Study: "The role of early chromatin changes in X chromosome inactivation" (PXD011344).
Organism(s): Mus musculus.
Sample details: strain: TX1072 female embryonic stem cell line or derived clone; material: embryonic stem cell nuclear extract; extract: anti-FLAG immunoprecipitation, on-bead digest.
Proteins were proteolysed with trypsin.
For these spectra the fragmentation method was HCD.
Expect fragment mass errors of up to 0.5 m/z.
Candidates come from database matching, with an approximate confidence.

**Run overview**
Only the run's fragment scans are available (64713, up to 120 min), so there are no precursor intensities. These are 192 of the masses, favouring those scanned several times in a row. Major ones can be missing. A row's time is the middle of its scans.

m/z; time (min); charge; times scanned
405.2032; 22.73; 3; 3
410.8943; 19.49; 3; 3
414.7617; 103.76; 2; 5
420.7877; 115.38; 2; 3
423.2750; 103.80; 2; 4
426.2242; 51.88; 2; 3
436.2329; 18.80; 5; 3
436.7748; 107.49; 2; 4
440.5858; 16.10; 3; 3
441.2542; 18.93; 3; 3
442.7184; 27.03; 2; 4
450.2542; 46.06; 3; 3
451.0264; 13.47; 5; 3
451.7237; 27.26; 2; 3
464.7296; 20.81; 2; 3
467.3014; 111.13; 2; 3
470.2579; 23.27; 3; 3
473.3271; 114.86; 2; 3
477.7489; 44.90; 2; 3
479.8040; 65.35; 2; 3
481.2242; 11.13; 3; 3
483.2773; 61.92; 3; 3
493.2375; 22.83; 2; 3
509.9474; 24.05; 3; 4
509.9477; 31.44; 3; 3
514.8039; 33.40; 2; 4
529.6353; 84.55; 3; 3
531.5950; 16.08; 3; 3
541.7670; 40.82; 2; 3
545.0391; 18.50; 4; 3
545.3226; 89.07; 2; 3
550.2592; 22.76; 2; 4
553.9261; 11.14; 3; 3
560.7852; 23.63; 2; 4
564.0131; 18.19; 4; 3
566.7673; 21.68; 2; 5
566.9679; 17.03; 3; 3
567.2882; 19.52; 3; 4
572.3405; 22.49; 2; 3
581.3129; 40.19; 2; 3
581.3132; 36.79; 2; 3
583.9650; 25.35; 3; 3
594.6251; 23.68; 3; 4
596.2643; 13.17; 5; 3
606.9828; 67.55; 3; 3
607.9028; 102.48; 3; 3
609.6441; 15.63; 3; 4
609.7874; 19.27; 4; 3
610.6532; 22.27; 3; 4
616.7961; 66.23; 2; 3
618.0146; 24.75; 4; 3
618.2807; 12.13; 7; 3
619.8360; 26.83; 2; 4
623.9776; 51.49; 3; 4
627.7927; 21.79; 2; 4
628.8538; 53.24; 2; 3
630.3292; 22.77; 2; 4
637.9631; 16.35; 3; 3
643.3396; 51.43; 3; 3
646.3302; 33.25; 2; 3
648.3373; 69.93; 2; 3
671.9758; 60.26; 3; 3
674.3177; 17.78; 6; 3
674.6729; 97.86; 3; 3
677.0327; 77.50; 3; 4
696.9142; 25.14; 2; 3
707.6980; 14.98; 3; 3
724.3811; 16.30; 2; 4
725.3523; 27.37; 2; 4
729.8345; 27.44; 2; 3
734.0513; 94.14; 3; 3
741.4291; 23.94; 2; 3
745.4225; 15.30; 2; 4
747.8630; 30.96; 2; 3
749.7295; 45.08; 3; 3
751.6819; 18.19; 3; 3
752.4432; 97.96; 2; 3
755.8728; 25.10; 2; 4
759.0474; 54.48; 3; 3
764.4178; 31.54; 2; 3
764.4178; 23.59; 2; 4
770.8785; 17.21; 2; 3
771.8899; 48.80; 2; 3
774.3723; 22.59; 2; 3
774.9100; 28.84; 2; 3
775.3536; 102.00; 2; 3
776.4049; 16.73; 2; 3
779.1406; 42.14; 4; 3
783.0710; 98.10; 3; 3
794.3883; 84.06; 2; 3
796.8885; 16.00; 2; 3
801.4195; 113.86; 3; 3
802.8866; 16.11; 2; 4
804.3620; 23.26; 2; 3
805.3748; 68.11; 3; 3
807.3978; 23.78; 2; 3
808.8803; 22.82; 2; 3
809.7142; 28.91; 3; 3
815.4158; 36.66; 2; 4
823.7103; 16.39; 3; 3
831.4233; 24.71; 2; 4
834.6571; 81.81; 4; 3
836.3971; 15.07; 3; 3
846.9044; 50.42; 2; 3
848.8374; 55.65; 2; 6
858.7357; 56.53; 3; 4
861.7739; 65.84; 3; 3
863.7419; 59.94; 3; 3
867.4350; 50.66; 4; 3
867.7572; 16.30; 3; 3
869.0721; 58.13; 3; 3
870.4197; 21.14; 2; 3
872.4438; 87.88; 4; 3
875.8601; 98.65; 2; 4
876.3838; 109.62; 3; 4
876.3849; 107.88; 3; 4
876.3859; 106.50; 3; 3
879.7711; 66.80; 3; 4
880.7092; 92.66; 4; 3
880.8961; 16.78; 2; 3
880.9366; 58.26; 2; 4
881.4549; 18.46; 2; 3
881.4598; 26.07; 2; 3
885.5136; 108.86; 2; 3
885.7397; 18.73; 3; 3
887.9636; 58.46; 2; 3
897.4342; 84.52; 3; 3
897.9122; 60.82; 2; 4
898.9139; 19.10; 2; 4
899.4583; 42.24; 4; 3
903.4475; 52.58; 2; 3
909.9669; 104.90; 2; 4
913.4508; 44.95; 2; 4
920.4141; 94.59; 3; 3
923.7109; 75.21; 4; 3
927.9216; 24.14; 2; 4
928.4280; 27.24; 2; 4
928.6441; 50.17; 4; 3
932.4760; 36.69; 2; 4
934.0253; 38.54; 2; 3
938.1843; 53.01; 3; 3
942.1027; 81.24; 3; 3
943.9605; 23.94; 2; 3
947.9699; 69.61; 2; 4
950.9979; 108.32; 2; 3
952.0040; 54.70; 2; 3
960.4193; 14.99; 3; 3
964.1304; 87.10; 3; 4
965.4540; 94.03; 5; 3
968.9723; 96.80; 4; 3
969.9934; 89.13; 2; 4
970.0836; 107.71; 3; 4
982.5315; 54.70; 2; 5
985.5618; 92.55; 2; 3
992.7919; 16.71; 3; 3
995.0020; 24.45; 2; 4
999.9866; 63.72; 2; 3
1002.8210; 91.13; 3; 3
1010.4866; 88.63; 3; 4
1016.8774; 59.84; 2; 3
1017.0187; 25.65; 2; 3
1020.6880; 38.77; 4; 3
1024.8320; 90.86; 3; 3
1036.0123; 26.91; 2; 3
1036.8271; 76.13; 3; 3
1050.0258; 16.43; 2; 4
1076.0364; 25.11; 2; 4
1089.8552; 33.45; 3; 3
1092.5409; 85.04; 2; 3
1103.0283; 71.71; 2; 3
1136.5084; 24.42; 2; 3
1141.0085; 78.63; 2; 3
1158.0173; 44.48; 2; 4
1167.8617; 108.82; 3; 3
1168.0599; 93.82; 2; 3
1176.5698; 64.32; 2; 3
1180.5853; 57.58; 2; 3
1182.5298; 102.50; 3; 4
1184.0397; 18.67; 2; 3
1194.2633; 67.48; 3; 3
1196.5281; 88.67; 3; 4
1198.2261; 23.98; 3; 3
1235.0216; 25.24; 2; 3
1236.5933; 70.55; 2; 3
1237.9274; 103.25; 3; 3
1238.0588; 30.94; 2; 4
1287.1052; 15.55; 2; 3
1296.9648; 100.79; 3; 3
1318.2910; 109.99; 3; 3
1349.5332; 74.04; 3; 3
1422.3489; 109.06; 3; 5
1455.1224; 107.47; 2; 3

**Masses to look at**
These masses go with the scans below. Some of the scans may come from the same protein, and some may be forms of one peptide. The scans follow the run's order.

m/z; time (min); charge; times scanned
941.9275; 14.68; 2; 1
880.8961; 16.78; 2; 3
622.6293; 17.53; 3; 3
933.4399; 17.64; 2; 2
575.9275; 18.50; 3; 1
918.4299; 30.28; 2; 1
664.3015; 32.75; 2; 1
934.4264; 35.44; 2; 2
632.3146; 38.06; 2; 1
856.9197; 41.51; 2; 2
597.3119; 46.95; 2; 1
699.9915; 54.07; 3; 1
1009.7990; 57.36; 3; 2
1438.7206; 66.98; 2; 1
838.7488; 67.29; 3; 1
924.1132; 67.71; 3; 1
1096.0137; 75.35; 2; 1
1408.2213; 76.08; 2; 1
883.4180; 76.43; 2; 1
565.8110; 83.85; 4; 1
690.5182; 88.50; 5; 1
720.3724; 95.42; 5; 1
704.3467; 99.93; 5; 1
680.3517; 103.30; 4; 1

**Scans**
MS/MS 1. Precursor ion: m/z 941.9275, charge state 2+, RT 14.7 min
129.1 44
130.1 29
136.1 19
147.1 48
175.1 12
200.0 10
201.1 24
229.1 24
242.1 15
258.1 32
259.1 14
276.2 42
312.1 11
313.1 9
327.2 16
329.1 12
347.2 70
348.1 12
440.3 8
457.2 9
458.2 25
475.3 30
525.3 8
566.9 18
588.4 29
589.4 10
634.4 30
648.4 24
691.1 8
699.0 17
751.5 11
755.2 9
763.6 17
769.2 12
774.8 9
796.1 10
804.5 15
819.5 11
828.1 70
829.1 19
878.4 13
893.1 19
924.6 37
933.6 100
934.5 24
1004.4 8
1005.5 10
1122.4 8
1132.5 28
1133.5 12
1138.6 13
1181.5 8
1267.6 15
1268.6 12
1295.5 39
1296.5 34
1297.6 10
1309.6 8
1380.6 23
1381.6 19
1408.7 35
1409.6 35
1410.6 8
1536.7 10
Peak identities:
147.1,y1
276.2,y2
347.2,y3
475.3,y4
588.4,y5
751.5,y6
440.3,y7++
1138.6,y9
1267.6,y10
634.4,y10++
699.0,y11++
763.6,y12++
828.1,y13++
229.1,b2
1004.4,b8
1132.5,b9
566.9,b9++
1295.5,b10
648.4,b10++
1408.7,b11
1536.7,b12
804.5,b13++
129.1,y1-H2O
258.1,y2-H2O
329.1,y3-H2O
457.2,y4-H2O
458.2,y4-NH3
201.1,a2
1380.6,a11
136.1,imm(Y)
589.4,y5 13C
1133.5,b9 13C
1268.6,y10 13C
1296.5,b10 13C
1409.6,b11 13C
Peptide candidates:
1. VEEEEERCQYLQAEK [0.99]
From: Myosin-9 (Myh9, Q8VDD5)

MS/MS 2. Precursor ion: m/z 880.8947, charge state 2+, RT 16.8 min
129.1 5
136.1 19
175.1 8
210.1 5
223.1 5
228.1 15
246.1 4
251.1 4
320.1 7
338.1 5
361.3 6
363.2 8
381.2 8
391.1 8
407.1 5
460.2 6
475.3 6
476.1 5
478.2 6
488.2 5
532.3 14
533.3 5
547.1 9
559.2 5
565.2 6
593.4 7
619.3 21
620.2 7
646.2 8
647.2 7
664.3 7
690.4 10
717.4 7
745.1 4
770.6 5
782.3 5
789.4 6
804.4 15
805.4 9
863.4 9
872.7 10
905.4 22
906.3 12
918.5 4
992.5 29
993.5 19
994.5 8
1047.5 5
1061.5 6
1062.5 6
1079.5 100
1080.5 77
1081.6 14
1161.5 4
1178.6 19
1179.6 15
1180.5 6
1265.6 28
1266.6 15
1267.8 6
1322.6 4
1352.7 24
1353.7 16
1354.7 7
Peak identities:
175.1,y1
361.3,y2
475.3,y3
532.3,y4
619.3,y5
690.4,y6
804.4,y7
905.4,y8
992.5,y9
1079.5,y10
1178.6,y11
1265.6,y12
1352.7,y13
246.1,b3
1061.5,y10-H2O
1161.5,y11-NH3
228.1,b3-H2O
391.1,b4-H2O
478.2,b5-H2O
565.2,b6-H2O
664.3,b7-H2O
381.2,a4
136.1,imm(Y)
533.3,y4 13C
620.2,y5 13C
805.4,y7 13C
906.3,y8 13C
993.5,y9 13C
1080.5,y10 13C
1179.6,y11 13C
1266.6,y12 13C
1353.7,y13 13C
Peptide candidates:
1. ASSYSSVSSTNASGNWR [0.99]
From: FERM domain-containing protein 4B (Frmd4b, Q920B0)

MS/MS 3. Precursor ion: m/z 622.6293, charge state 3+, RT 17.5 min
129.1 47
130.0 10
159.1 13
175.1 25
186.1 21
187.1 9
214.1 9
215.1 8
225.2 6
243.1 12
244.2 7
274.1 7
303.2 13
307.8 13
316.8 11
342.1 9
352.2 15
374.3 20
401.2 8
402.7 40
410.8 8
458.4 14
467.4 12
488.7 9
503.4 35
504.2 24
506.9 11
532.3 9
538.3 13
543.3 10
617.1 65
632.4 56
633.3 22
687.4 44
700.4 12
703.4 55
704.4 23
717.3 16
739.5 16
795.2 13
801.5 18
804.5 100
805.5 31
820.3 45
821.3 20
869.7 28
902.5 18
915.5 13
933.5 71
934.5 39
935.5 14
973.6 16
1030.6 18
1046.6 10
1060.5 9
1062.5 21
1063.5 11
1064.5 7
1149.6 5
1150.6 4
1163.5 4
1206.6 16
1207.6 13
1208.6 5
Peak identities:
175.1,y1
303.2,y2
374.3,y3
503.4,y4
632.4,y5
316.8,y5++
703.4,y6
352.2,y6++
804.5,y7
402.7,y7++
1046.6,y9
1149.6,y10
1206.6,y11
739.5,y14++
869.7,y16++
717.3,b7
820.3,b8
410.8,b8++
1062.5,b10
1163.5,b11
243.1,b2-NH3
543.3,b5-H2O
700.4,b7-NH3
458.4,b9-H2O++ or y8-H2O++
467.4,y8++ or b9++
915.5,y8-H2O or b9-H2O
933.5,y8 or b9
633.3,y5 13C
704.4,y6 13C
805.5,y7 13C
821.3,b8 13C
1063.5,b10 13C
1150.6,y10 13C
1207.6,y11 13C
Peptide candidates:
1. KMEDGVGCLETAEEAKR [0.99]
From: Myosin-9 (Myh9, Q8VDD5)

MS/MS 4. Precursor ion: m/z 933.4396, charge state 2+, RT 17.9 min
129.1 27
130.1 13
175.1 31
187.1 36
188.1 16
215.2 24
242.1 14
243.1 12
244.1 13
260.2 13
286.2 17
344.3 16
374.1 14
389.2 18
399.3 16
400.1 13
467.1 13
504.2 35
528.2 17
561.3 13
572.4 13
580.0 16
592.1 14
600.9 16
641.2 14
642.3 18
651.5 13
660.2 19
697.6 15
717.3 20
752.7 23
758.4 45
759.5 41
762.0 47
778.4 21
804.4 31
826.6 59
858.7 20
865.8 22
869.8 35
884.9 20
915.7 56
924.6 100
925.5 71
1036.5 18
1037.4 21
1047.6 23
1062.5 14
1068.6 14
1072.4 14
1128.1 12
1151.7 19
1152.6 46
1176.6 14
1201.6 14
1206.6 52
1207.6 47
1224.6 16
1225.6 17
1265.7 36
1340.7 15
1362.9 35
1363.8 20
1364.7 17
The same neutral mass as scan 3, at another charge and at about the same time. Shared peaks include scan 3's b7, b10, y1, y7, y11 and y16++.
Peak identities:
175.1,y1
804.4,y7
1206.6,y11
869.8,y16++
260.2,b2
389.2,b3
504.2,b4
561.3,b5
660.2,b6
717.3,b7
1062.5,b10
286.2,y2-NH3
242.1,b2-H2O
642.3,b6-H2O
924.6,precursor-H2O++
1207.6,y11 13C
Peptide candidates:
1. KMEDGVGCLETAEEAKR [0.99]
From: Myosin-9 (Myh9, Q8VDD5)

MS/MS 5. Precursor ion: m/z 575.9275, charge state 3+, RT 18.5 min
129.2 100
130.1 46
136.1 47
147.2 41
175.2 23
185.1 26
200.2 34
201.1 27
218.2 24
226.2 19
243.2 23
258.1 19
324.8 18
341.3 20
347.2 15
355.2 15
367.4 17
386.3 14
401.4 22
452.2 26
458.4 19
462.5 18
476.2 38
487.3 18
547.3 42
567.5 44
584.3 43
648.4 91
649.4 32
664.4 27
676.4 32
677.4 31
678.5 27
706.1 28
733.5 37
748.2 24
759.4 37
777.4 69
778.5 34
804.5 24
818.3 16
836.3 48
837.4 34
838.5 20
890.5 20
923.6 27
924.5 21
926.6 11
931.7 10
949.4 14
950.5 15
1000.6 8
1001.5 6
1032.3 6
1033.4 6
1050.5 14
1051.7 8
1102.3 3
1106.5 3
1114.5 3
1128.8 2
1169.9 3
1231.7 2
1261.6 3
Peak identities:
147.2,y1
218.2,y2
347.2,y3
476.2,y4
547.3,y5
648.4,y6
324.8,y6++
777.4,y7
890.5,y8
1050.5,y10
676.4,b6
733.5,b7
367.4,b7++
836.3,b8
949.4,b9
129.2,y1-H2O
200.2,y2-H2O
759.4,y7-H2O
258.1,b2-H2O
818.3,b8-H2O
649.4,y6 13C
778.5,y7 13C
837.4,b8 13C
1051.7,y10 13C
Peptide candidates:
1. KM[Oxidation]EDGVGCLETAEEAK [0.99]
From: Myosin-9 (Myh9, Q8VDD5)

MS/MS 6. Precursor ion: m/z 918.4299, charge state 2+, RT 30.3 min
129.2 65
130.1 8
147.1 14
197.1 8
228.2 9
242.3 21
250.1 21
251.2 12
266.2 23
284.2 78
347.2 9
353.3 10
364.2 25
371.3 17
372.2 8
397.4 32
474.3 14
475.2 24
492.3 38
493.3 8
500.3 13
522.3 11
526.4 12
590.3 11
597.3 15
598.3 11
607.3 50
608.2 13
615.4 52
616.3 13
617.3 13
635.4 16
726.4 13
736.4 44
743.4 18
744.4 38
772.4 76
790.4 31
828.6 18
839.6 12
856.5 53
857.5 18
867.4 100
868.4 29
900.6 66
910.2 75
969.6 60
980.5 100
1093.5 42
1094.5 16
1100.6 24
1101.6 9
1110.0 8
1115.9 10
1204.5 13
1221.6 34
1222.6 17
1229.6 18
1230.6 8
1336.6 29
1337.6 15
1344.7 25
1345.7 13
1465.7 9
Peak identities:
147.1,y1
250.1,y2
364.2,y3
492.3,y4
607.3,y5
736.4,y6
867.4,y7
980.5,y8
1093.5,y9
1221.6,y10
1336.6,y11
1465.7,y12
242.3,b2
371.3,b3
500.3,b4
615.4,b5
743.4,b6
856.5,b7
969.6,b8
1100.6,b9
1229.6,b10
1344.7,b11
129.2,y1-H2O
347.2,y3-NH3
474.3,y4-H2O
475.2,y4-NH3
590.3,y5-NH3
1204.5,y10-NH3
353.3,b3-H2O
597.3,b5-H2O
726.4,b6-NH3
839.6,b7-NH3
493.3,y4 13C
608.2,y5 13C
616.3,b5 13C
857.5,b7 13C
868.4,y7 13C
1094.5,y9 13C
1101.6,b9 13C
1222.6,y10 13C
1230.6,b10 13C
1337.6,y11 13C
1345.7,b11 13C
Peptide candidates:
1. KLEEDQIIMEDQNCK [0.99]
From: Myosin-9 (Myh9, Q8VDD5)

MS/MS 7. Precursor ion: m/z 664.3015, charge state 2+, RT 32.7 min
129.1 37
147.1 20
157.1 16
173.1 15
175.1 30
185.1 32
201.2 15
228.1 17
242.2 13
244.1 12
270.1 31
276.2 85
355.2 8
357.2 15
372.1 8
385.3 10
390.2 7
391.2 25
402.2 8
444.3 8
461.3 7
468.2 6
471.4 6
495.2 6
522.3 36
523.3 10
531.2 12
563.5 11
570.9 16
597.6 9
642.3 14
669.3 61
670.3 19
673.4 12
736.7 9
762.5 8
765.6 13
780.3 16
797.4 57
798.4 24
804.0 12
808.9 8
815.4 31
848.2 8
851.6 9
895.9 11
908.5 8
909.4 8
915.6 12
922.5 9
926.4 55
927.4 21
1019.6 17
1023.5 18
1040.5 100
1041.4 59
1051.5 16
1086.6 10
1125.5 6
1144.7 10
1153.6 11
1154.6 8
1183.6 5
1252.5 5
Peak identities:
276.2,y2
391.2,y3
522.3,y4
669.3,y5
797.4,y6
926.4,y7
1040.5,y8
1153.6,y9
402.2,b4
531.2,b5
780.3,y6-NH3
390.2,y6-H2O++
908.5,y7-H2O
1023.5,y8-NH3
270.1,b3-H2O
385.3,b4-NH3
642.3,b6-NH3
147.1,a2
1125.5,a10
157.1,b2-H2O or y1-H2O
175.1,b2 or y1
909.4,y7-NH3 or a8
523.3,y4 13C
670.3,y5 13C
798.4,y6 13C
927.4,y7 13C
1041.4,y8 13C
1154.6,y9 13C
Peptide candidates:
1. SSINEQFMDTR [0.99]
From: FERM domain-containing protein 4B (Frmd4b, Q920B0)

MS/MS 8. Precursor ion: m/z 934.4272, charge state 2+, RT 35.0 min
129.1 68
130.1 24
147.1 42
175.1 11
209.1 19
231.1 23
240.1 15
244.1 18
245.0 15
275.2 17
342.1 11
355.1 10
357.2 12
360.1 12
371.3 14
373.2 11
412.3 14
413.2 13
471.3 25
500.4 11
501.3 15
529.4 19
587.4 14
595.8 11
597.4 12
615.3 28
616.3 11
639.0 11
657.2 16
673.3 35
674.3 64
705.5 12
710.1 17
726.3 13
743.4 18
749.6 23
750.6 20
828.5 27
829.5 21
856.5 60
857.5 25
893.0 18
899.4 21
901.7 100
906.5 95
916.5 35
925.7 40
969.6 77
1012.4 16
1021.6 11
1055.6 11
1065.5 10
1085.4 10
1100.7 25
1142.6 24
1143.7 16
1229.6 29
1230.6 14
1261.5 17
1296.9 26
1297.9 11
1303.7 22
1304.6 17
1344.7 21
Against scan 6, the neutral mass is about 31.99 Da heavier. Shared peaks include scan 6's b5, b6, b7, b8, b9, b10, b11 and y1. Moved by the same mass: that scan's y7 to 899.4, y8 to 1012.4.
Peak identities:
147.1,y1
899.4,y7
1012.4,y8
749.6,y12++
371.3,b3
500.4,b4
615.3,b5
743.4,b6
856.5,b7
969.6,b8
1100.7,b9
1229.6,b10
1344.7,b11
673.3,b11++
129.1,y1-H2O
597.4,b5-H2O
726.3,b6-NH3
587.4,a5
828.5,a7
925.7,precursor-H2O++
616.3,b5 13C
857.5,b7 13C
1230.6,b10 13C
Peptide candidates:
1. KLEEDQIIMEDQNC[Dioxidation]K [0.85]
2. something else [0.15]
From: Myosin-9 (Myh9, Q8VDD5)

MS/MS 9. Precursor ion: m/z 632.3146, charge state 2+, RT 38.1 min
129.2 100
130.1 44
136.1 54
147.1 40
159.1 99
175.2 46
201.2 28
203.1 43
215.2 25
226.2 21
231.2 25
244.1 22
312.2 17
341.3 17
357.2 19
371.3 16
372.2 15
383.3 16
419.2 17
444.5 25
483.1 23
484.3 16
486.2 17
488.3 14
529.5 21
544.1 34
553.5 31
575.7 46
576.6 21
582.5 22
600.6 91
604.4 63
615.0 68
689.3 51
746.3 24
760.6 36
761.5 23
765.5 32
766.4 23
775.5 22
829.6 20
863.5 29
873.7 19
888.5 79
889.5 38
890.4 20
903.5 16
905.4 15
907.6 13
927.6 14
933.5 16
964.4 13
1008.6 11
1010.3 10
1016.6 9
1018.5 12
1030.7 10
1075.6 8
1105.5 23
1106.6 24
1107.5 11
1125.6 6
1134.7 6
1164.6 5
Peak identities: none
Peptide candidates: no peptide assigned

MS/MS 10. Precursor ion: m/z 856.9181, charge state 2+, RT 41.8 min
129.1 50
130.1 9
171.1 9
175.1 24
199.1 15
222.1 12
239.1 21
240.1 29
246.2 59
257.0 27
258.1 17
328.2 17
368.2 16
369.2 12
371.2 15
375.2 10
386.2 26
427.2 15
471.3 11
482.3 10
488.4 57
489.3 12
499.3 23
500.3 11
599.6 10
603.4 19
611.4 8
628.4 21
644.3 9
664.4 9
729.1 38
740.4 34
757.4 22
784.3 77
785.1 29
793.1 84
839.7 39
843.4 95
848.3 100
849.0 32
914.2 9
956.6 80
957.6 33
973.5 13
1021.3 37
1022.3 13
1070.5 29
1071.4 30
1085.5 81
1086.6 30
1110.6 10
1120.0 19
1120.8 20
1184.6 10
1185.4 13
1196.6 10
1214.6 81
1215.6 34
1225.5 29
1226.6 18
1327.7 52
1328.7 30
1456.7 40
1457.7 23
Peak identities:
175.1,y1
246.2,y2
375.2,y3
488.4,y4
603.4,y5
740.4,y6
843.4,y7
956.6,y8
1085.5,y9
1214.6,y10
1327.7,y11
664.4,y11++
1456.7,y12
729.1,y12++
793.1,y13++
257.0,b2
386.2,b3
499.3,b4
628.4,b5
757.4,b6
973.5,b8
1110.6,b9
1225.5,b10
1196.6,y10-H2O
239.1,b2-H2O
240.1,b2-NH3
368.2,b3-H2O
482.3,b4-NH3
611.4,b5-NH3
471.3,a4
848.3,precursor-H2O++
489.3,y4 13C
957.6,y8 13C
1086.6,y9 13C
1215.6,y10 13C
1226.6,b10 13C
1328.7,y11 13C
1457.7,y12 13C
Peptide candidates:
1. KQELEEICHDLEAR [0.99]
From: Myosin-9 (Myh9, Q8VDD5)

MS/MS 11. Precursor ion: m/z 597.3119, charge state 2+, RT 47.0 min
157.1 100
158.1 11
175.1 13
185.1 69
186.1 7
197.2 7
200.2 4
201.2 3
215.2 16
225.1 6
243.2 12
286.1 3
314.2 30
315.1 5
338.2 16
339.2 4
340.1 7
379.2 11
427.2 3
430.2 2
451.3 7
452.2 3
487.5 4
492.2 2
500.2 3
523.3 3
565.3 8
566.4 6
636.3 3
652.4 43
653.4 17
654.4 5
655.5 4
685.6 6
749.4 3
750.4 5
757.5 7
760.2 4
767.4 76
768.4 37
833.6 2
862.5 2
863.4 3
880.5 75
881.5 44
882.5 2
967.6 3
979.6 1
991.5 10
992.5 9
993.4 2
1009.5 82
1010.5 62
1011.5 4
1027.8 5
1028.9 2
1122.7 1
Peak identities:
175.1,y1
338.2,y2
451.3,y3
565.3,y4
652.4,y5
767.4,y6
880.5,y7
1009.5,y8
1122.7,y9
185.1,b2
314.2,b3
427.2,b4
749.4,y6-H2O
750.4,y6-NH3
862.5,y7-H2O
863.4,y7-NH3
286.1,a3
157.1,a2 or y1-H2O
991.5,y8-H2O or a9
653.4,y5 13C
768.4,y6 13C
881.5,y7 13C
1010.5,y8 13C
Peptide candidates:
1. ALELDSNLYR [0.99]
From: Myosin-9 (Myh9, Q8VDD5)

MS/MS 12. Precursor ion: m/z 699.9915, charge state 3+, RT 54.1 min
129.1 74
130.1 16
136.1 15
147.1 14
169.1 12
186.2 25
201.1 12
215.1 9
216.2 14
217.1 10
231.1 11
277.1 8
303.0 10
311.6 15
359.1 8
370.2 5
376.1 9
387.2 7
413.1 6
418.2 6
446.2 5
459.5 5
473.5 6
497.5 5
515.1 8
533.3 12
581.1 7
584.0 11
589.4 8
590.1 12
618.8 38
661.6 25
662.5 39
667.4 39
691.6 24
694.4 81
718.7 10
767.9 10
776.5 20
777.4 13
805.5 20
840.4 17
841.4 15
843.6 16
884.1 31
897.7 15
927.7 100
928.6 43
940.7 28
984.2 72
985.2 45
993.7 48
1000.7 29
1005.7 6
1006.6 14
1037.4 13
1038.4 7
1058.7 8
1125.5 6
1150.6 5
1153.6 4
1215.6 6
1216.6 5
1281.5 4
Peak identities:
147.1,y1
303.0,y3
418.2,y4
661.6,y6
662.5,b5
1037.4,b8
1150.6,b9
1281.5,b10
129.1,y1-H2O
186.2,y2-H2O
776.5,b6-NH3
533.3,y5 or b4
694.4,precursor-H2O+++
777.4,b6-NH3 13C
1038.4,b8 13C
Peptide candidates:
1. QFRTEMEDLMS[Dehydrated]SKDDVGK [0.35]
2. QFRTEMEDLMSS[Dehydrated]KDDVGK [0.35]
3. QFRTEMEDLMSSKD[Dehydrated]DVGK [0.10]
4. something else [0.20]
Positional isomers that this scan does not fully resolve.
From: Myosin-9 (Myh9, Q8VDD5)

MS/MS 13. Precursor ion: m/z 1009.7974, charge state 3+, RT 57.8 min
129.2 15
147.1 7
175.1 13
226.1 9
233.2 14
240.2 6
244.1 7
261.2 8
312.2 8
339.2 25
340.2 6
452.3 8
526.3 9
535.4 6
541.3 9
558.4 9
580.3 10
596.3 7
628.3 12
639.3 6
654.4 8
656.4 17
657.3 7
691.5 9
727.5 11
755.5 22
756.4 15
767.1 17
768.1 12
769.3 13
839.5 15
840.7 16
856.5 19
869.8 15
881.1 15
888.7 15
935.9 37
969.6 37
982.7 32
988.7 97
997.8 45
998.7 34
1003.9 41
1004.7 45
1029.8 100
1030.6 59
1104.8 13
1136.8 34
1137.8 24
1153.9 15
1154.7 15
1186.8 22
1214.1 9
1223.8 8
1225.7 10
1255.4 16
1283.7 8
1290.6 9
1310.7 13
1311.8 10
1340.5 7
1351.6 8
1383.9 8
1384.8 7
Peak identities:
175.1,y1
1290.6,y10
1029.8,y17++
1186.8,y20++
1255.4,y21++
1283.7,y22++
1340.5,y23++
261.2,b2
656.4,b6
755.5,b7
856.5,b8
969.6,b9
869.8,b16++
639.3,b6-NH3
839.5,b8-NH3
233.2,a2
628.3,a6
727.5,a7
1223.8,a12
580.3,b16+++ or y9++
1003.9,precursor-H2O+++
657.3,b6 13C
Peptide candidates:
1. FLSNGHVTIPGQQDKDMFQ[Deamidated]ETM[Oxidation]EAMR [0.50]
2. FLSNGHVTIPGQQDKDMFQ[Deamidated]ETMEAM[Oxidation]R [0.15]
3. FLSNGHVTIPGQQDKDM[Oxidation]FQ[Deamidated]ETMEAMR [0.15]
4. FLSNGHVTIPGQQ[Deamidated]DKDMFQETMEAM[Oxidation]R [0.05]
5. something else [0.15]
Positional isomers that this scan does not fully resolve.
From: Myosin-9 (Myh9, Q8VDD5)

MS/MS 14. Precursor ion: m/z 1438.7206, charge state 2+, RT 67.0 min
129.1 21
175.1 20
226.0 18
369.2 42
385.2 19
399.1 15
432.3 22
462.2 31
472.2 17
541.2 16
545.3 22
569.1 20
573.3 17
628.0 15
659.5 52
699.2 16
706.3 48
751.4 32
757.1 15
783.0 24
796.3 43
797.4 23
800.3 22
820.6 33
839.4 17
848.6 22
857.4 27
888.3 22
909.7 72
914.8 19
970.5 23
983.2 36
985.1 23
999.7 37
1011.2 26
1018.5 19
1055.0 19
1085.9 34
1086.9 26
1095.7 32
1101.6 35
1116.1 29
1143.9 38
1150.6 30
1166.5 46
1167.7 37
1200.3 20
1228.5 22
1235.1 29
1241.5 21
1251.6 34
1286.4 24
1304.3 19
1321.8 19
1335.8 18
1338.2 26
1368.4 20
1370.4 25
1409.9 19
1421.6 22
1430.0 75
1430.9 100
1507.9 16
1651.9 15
Peak identities:
175.1,y1
432.3,y3
545.3,y4
659.5,y5
796.3,y6
909.7,y7
1095.7,y9
1166.5,y10
1409.9,y12
985.1,y17++
1085.9,y19++
1143.9,y20++
1321.8,y23++
462.2,b4
706.3,b6
1150.6,b10
1251.6,b11
573.3,b5-H2O
1430.0,precursor-H2O++
797.4,y6 13C
1167.7,y10 13C
Peptide candidates:
1. FSKVEDMAELTCLNEASVLHNLKER [0.99]
From: Myosin-9 (Myh9, Q8VDD5)

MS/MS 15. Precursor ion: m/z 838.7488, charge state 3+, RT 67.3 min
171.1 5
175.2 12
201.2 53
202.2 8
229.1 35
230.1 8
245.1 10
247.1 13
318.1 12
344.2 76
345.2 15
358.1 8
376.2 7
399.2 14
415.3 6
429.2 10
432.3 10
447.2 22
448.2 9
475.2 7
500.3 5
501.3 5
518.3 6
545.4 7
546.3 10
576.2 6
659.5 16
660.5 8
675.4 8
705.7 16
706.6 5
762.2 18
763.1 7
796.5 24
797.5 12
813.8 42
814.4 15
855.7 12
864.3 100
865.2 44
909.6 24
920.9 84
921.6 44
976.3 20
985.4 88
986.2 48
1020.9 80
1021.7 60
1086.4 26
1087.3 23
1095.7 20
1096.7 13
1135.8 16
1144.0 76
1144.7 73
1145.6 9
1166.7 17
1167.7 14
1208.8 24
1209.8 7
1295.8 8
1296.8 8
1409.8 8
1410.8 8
Compared with scan 14, the neutral mass is about 362.20 Da lighter. Shared peaks include that scan's y4, y5, y6, y7, y9, y10, y12 and y20++. Shifted by that mass: that scan's b6 to 344.2 (b3 here).
Peak identities:
175.2,y1
432.3,y3
545.4,y4
659.5,y5
796.5,y6
909.6,y7
1095.7,y9
1166.7,y10
1295.8,y11
1409.8,y12
705.7,y12++
762.2,y13++
813.8,y14++
864.3,y15++
920.9,y16++
1020.9,y18++
1086.4,y19++
1144.0,y20++
229.1,b2
344.2,b3
475.2,b4
546.3,b5
415.3,y3-NH3
201.2,a2
447.2,a4
518.3,a5
985.4,b18++ or y17++
660.5,y5 13C
797.5,y6 13C
1096.7,y9 13C
1167.7,y10 13C
1410.8,y12 13C
Peptide candidates:
1. VEDMAELTCLNEASVLHNLKER [0.99]
From: Myosin-9 (Myh9, Q8VDD5)

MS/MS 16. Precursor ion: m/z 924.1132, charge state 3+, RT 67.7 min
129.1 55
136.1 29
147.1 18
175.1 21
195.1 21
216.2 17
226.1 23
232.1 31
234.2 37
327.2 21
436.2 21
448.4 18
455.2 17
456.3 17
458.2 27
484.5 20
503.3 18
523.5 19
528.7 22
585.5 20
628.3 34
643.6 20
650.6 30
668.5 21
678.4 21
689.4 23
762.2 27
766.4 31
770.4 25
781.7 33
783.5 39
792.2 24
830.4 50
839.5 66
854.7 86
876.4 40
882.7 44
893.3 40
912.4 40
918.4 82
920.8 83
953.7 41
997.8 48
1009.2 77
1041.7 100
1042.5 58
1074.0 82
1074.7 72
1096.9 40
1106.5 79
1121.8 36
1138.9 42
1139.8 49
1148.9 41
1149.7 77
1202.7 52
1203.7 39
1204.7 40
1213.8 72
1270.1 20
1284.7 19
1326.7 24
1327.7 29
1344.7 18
Peak identities:
147.1,y1
234.2,y2
448.4,y4
839.5,y7
484.5,y8++
585.5,y10++
1284.7,y11
997.8,y17++
1041.7,y18++
1148.9,y20++
766.4,y20+++
1213.8,y21++
1270.1,y22++
876.4,y23+++
232.1,b3
689.4,b7
678.4,b13++
129.1,y1-H2O
216.2,y2-H2O
327.2,b4-H2O
918.4,precursor-H2O+++
Peptide candidates:
1. SGSLESQSHLLSEMDSDKPFFTLSK [0.99]
From: FERM domain-containing protein 4B (Frmd4b, Q920B0)

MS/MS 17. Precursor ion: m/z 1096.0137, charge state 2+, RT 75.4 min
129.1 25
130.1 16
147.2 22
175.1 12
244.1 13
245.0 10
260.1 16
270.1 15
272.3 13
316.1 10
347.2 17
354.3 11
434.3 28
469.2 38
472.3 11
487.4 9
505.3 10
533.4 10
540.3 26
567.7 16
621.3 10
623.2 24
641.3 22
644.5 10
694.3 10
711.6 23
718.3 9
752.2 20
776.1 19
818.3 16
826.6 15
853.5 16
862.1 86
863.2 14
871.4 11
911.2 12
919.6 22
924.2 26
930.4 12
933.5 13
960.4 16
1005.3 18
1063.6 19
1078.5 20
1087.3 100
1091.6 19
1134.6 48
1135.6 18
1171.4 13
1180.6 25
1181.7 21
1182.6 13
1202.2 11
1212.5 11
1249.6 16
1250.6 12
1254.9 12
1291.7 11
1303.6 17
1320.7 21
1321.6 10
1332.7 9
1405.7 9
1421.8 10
Peak identities:
147.2,y1
260.1,y2
347.2,y3
434.3,y4
533.4,y5
1063.6,y9
1134.6,y10
1249.6,y11
1320.7,y12
1421.8,y13
711.6,y13++
776.1,y14++
826.6,y15++
862.1,y16++
919.6,y17++
354.3,b3
469.2,b4
540.3,b5
641.3,b6
871.4,b8
129.1,y1-H2O
623.2,b6-H2O
1087.3,precursor-H2O++
1135.6,y10 13C
1250.6,y11 13C
1321.6,y12 13C
Peptide candidates:
1. ELE[Dehydrated]DATETADAMNREVSSLK [0.45]
2. E[Dehydrated]LEDATETADAMNREVSSLK [0.35]
3. ELED[Dehydrated]ATETADAMNREVSSLK [0.10]
4. something else [0.10]
Positional isomers that this scan does not fully resolve.
From: Myosin-9 (Myh9, Q8VDD5)

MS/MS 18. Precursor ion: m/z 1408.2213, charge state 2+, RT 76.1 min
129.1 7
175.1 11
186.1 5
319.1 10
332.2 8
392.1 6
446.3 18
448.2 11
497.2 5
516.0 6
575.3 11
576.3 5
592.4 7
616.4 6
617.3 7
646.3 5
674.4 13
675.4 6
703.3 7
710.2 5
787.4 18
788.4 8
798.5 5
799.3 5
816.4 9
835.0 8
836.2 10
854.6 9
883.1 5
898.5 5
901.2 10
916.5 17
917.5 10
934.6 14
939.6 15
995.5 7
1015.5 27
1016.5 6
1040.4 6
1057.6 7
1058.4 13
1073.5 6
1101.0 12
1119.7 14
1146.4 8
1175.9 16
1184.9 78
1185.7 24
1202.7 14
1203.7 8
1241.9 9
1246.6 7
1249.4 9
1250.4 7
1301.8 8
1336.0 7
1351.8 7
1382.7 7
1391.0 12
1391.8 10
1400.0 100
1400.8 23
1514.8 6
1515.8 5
Peak identities:
332.2,y3
446.3,y4
575.3,y5
674.4,y6
787.4,y7
916.5,y8
1015.5,y9
1514.8,y14
1057.6,y19++
1184.9,y22++
1249.4,y23++
319.1,b3
448.2,b4
616.4,b6
703.3,b7
816.4,b8
1073.5,b10
1202.7,b11
1301.8,b12
129.1,y1-H2O
898.5,y8-H2O
799.3,b8-NH3
1400.0,precursor-NH3++
576.3,y5 13C
917.5,y8 13C
1016.5,y9 13C
1203.7,b11 13C
1515.8,y14 13C
Peptide candidates:
1. NGFEPASLKEEVGEEAIVELVENGKK [0.99]
From: Myosin-9 (Myh9, Q8VDD5)

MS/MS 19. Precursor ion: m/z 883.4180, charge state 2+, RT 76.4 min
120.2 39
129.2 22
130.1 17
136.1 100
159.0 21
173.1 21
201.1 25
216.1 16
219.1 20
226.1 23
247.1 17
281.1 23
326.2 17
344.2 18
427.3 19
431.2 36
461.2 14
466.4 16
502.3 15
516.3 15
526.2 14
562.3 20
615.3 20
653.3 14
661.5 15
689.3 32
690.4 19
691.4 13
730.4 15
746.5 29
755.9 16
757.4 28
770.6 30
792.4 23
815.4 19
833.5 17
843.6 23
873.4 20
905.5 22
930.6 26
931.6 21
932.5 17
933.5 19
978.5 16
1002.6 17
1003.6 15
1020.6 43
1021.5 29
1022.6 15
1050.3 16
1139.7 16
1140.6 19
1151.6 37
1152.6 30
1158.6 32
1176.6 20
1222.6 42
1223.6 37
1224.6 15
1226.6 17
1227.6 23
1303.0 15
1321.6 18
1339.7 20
Peak identities:
461.2,y4
562.3,y5
792.4,y7
905.5,y8
1020.6,y9
1151.6,y10
1222.6,y11
201.1,b2
431.2,b4
615.3,b6
746.5,b7
526.2,b5-H2O
173.1,a2
516.3,a5
1176.6,a11
1021.5,y9 13C
1152.6,y10 13C
1223.6,y11 13C
Peptide candidates:
1. SLDDIAMDLTETGTQR [0.99]
From: FERM domain-containing protein 4B (Frmd4b, Q920B0)

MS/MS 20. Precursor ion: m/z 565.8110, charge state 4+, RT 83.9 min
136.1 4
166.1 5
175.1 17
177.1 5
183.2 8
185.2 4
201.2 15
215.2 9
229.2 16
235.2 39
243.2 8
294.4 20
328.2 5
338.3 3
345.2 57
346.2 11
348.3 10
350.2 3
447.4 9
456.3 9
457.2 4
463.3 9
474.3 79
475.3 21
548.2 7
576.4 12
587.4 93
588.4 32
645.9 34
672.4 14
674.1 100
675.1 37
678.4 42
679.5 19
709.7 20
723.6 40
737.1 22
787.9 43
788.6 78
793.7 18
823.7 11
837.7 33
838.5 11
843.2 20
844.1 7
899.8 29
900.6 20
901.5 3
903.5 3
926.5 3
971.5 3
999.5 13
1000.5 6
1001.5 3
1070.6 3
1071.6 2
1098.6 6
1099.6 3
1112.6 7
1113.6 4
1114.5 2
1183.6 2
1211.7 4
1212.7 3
Peak identities:
175.1,y1
345.2,y3
474.3,y4
587.4,y5
294.4,y5++
737.1,y13++
793.7,y14++
843.2,y15++
899.8,y16++
645.9,y17+++
678.4,y18+++
229.2,b2
463.3,b4
576.4,b5
338.3,b6++
903.5,b8
787.9,b14++
837.7,b15++
328.2,y3-NH3
456.3,y4-H2O
1098.6,y10-H2O
1211.7,y11-H2O
201.2,a2
475.3,y4 13C
588.4,y5 13C
1212.7,y11-H2O 13C
Peptide candidates:
1. LDPHLVLDQLRCNGVLEGIR [0.99]
From: Myosin-9 (Myh9, Q8VDD5) (or a close relative)

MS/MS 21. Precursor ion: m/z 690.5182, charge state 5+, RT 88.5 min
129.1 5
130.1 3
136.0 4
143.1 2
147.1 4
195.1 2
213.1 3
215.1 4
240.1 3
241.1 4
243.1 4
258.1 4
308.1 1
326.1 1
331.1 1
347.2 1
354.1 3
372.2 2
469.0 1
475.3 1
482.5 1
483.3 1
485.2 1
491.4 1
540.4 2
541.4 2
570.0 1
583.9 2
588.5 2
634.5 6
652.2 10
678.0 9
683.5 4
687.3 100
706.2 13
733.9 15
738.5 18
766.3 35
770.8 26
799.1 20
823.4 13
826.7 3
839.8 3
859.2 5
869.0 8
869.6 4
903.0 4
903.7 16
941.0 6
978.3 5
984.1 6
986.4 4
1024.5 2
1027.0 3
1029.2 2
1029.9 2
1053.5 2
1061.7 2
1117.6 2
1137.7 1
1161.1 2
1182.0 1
Peak identities:
147.1,y1
634.5,y10++
869.0,y21+++
941.0,y23+++
706.2,b12++
129.1,y1-H2O
240.1,b2-H2O
241.1,b2-NH3
354.1,b3-NH3
823.4,y20+++ or b20+++
687.3,precursor-H2O^5
136.0,imm(Y)
Peptide candidates:
1. QELEEICHDLEARVEEEEERCQYLQAEK [0.99]
From: Myosin-9 (Myh9, Q8VDD5)

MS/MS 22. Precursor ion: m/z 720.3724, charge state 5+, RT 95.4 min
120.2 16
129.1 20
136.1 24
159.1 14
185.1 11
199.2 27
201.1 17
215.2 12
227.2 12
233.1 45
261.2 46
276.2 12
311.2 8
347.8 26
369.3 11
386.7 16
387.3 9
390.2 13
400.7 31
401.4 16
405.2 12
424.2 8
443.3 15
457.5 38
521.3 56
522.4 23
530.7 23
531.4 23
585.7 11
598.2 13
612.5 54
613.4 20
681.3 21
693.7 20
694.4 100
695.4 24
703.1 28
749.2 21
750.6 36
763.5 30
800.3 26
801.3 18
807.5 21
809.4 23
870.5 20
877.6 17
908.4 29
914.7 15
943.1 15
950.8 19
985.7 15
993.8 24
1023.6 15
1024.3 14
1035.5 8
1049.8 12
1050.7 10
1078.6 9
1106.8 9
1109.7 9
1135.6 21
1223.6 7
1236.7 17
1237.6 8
Peak identities: none
Peptide candidates: no peptide assigned

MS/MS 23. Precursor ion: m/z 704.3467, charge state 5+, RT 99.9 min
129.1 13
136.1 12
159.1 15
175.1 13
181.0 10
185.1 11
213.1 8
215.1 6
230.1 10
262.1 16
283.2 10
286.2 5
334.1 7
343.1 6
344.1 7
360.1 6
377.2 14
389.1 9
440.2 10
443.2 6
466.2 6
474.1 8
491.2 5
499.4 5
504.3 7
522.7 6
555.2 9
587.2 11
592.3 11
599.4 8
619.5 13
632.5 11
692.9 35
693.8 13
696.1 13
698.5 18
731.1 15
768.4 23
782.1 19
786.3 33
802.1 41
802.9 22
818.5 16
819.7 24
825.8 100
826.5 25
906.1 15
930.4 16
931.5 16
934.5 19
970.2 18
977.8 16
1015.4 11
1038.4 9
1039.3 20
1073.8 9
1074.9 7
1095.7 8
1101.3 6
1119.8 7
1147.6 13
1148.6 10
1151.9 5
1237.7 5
Peak identities:
175.1,y1
389.1,y3
504.3,y4
632.5,y5
818.5,y6
931.5,y7
466.2,y7++
1147.6,y9
906.1,y15++
970.2,y16++
1038.4,y17++
692.9,y17+++
1151.9,y19++
768.4,y19+++
802.1,y20+++
1237.7,y21++
825.8,y21+++
977.8,y25+++
262.1,b2
377.2,b3
474.1,b4
587.2,b5
930.4,b8
360.1,b3-NH3
1015.4,a9 or y26+++
159.1,imm(W)
1148.6,y9 13C
Peptide candidates:
1. NM[Oxidation]DPLNDNIATLLHQSSDKFVSELWKDVDR with an M+1 precursor [0.85]
2. something else [0.15]
From: Myosin-9 (Myh9, Q8VDD5)

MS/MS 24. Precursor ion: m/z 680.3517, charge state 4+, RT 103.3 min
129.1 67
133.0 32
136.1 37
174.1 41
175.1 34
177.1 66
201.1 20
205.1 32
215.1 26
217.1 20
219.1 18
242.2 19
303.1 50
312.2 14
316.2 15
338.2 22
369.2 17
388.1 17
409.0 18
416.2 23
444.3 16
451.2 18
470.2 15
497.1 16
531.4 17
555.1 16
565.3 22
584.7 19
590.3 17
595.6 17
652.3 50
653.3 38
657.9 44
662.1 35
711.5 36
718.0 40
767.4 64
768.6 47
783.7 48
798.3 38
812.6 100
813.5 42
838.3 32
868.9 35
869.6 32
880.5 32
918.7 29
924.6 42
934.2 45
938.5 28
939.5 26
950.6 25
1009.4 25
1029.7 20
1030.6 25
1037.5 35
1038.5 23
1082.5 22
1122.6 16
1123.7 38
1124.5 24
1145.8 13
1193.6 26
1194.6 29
Peak identities:
338.2,y2
565.3,y4
652.3,y5
767.4,y6
880.5,y7
1009.4,y8
1122.6,y9
1193.6,y10
718.0,y12++
783.7,y13++
205.1,b2
938.5,b9
1037.5,b10
918.7,b17++
177.1,a2
451.2,y3 or b4
136.1,imm(Y)
1038.5,b10 13C
Peptide candidates:
1. GFMDGKQACVLMIKALELDSNLYR with an M+3 precursor [0.98]
From: Myosin-9 (Myh9, Q8VDD5)

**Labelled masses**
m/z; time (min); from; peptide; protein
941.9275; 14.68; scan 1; VEEEEERCQYLQAEK; Myh9
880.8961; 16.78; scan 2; ASSYSSVSSTNASGNWR; Frmd4b
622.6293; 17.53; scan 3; KMEDGVGCLETAEEAKR; Myh9
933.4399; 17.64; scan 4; KMEDGVGCLETAEEAKR; Myh9
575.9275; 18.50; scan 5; KM[Oxidation]EDGVGCLETAEEAK; Myh9
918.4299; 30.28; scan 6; KLEEDQIIMEDQNCK; Myh9
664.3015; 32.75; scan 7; SSINEQFMDTR; Frmd4b
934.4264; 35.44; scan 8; KLEEDQIIMEDQNC[Dioxidation]K; Myh9
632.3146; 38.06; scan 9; not assigned; -
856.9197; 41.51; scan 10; KQELEEICHDLEAR; Myh9
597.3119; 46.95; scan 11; ALELDSNLYR; Myh9
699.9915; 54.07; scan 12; QFRTEMEDLMS[Dehydrated]SKDDVGK (site uncertain); Myh9
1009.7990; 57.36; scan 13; FLSNGHVTIPGQQDKDMFQ[Deamidated]ETM[Oxidation]EAMR (site uncertain); Myh9
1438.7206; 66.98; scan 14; FSKVEDMAELTCLNEASVLHNLKER; Myh9
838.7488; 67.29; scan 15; VEDMAELTCLNEASVLHNLKER; Myh9
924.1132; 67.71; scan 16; SGSLESQSHLLSEMDSDKPFFTLSK; Frmd4b
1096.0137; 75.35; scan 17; ELE[Dehydrated]DATETADAMNREVSSLK (site uncertain); Myh9
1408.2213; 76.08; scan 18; NGFEPASLKEEVGEEAIVELVENGKK; Myh9
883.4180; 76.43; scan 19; SLDDIAMDLTETGTQR; Frmd4b
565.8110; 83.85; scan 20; LDPHLVLDQLRCNGVLEGIR; Myh9 (or a close relative)
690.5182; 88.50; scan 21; QELEEICHDLEARVEEEEERCQYLQAEK; Myh9
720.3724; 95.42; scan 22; not assigned; -
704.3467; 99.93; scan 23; NM[Oxidation]DPLNDNIATLLHQSSDKFVSELWKDVDR with an M+1 precursor; Myh9
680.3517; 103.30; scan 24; GFMDGKQACVLMIKALELDSNLYR with an M+3 precursor; Myh9

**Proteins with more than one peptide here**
- Scans 1, 3, 4, 5, 6, 8, 10, 11, 12, 13, 14, 15, 17, 18, 20, 21, 23 and 24: 16 peptides of Myosin-9 (Myh9, Q8VDD5). These scans cover residues 39-64, 80-104, 302-327, 588-617, 683-702, 732-755, 910-938, 975-989, 1372-1388, 1501-1518 and 1899-1918 of its 1960 residues. 1 of the peptides could also come from a close relative.
- Scans 2, 7, 16 and 19: 4 peptides of FERM domain-containing protein 4B (Frmd4b, Q920B0). These scans cover residues 372-387, 628-638, 693-717 and 946-962 of its 1035 residues.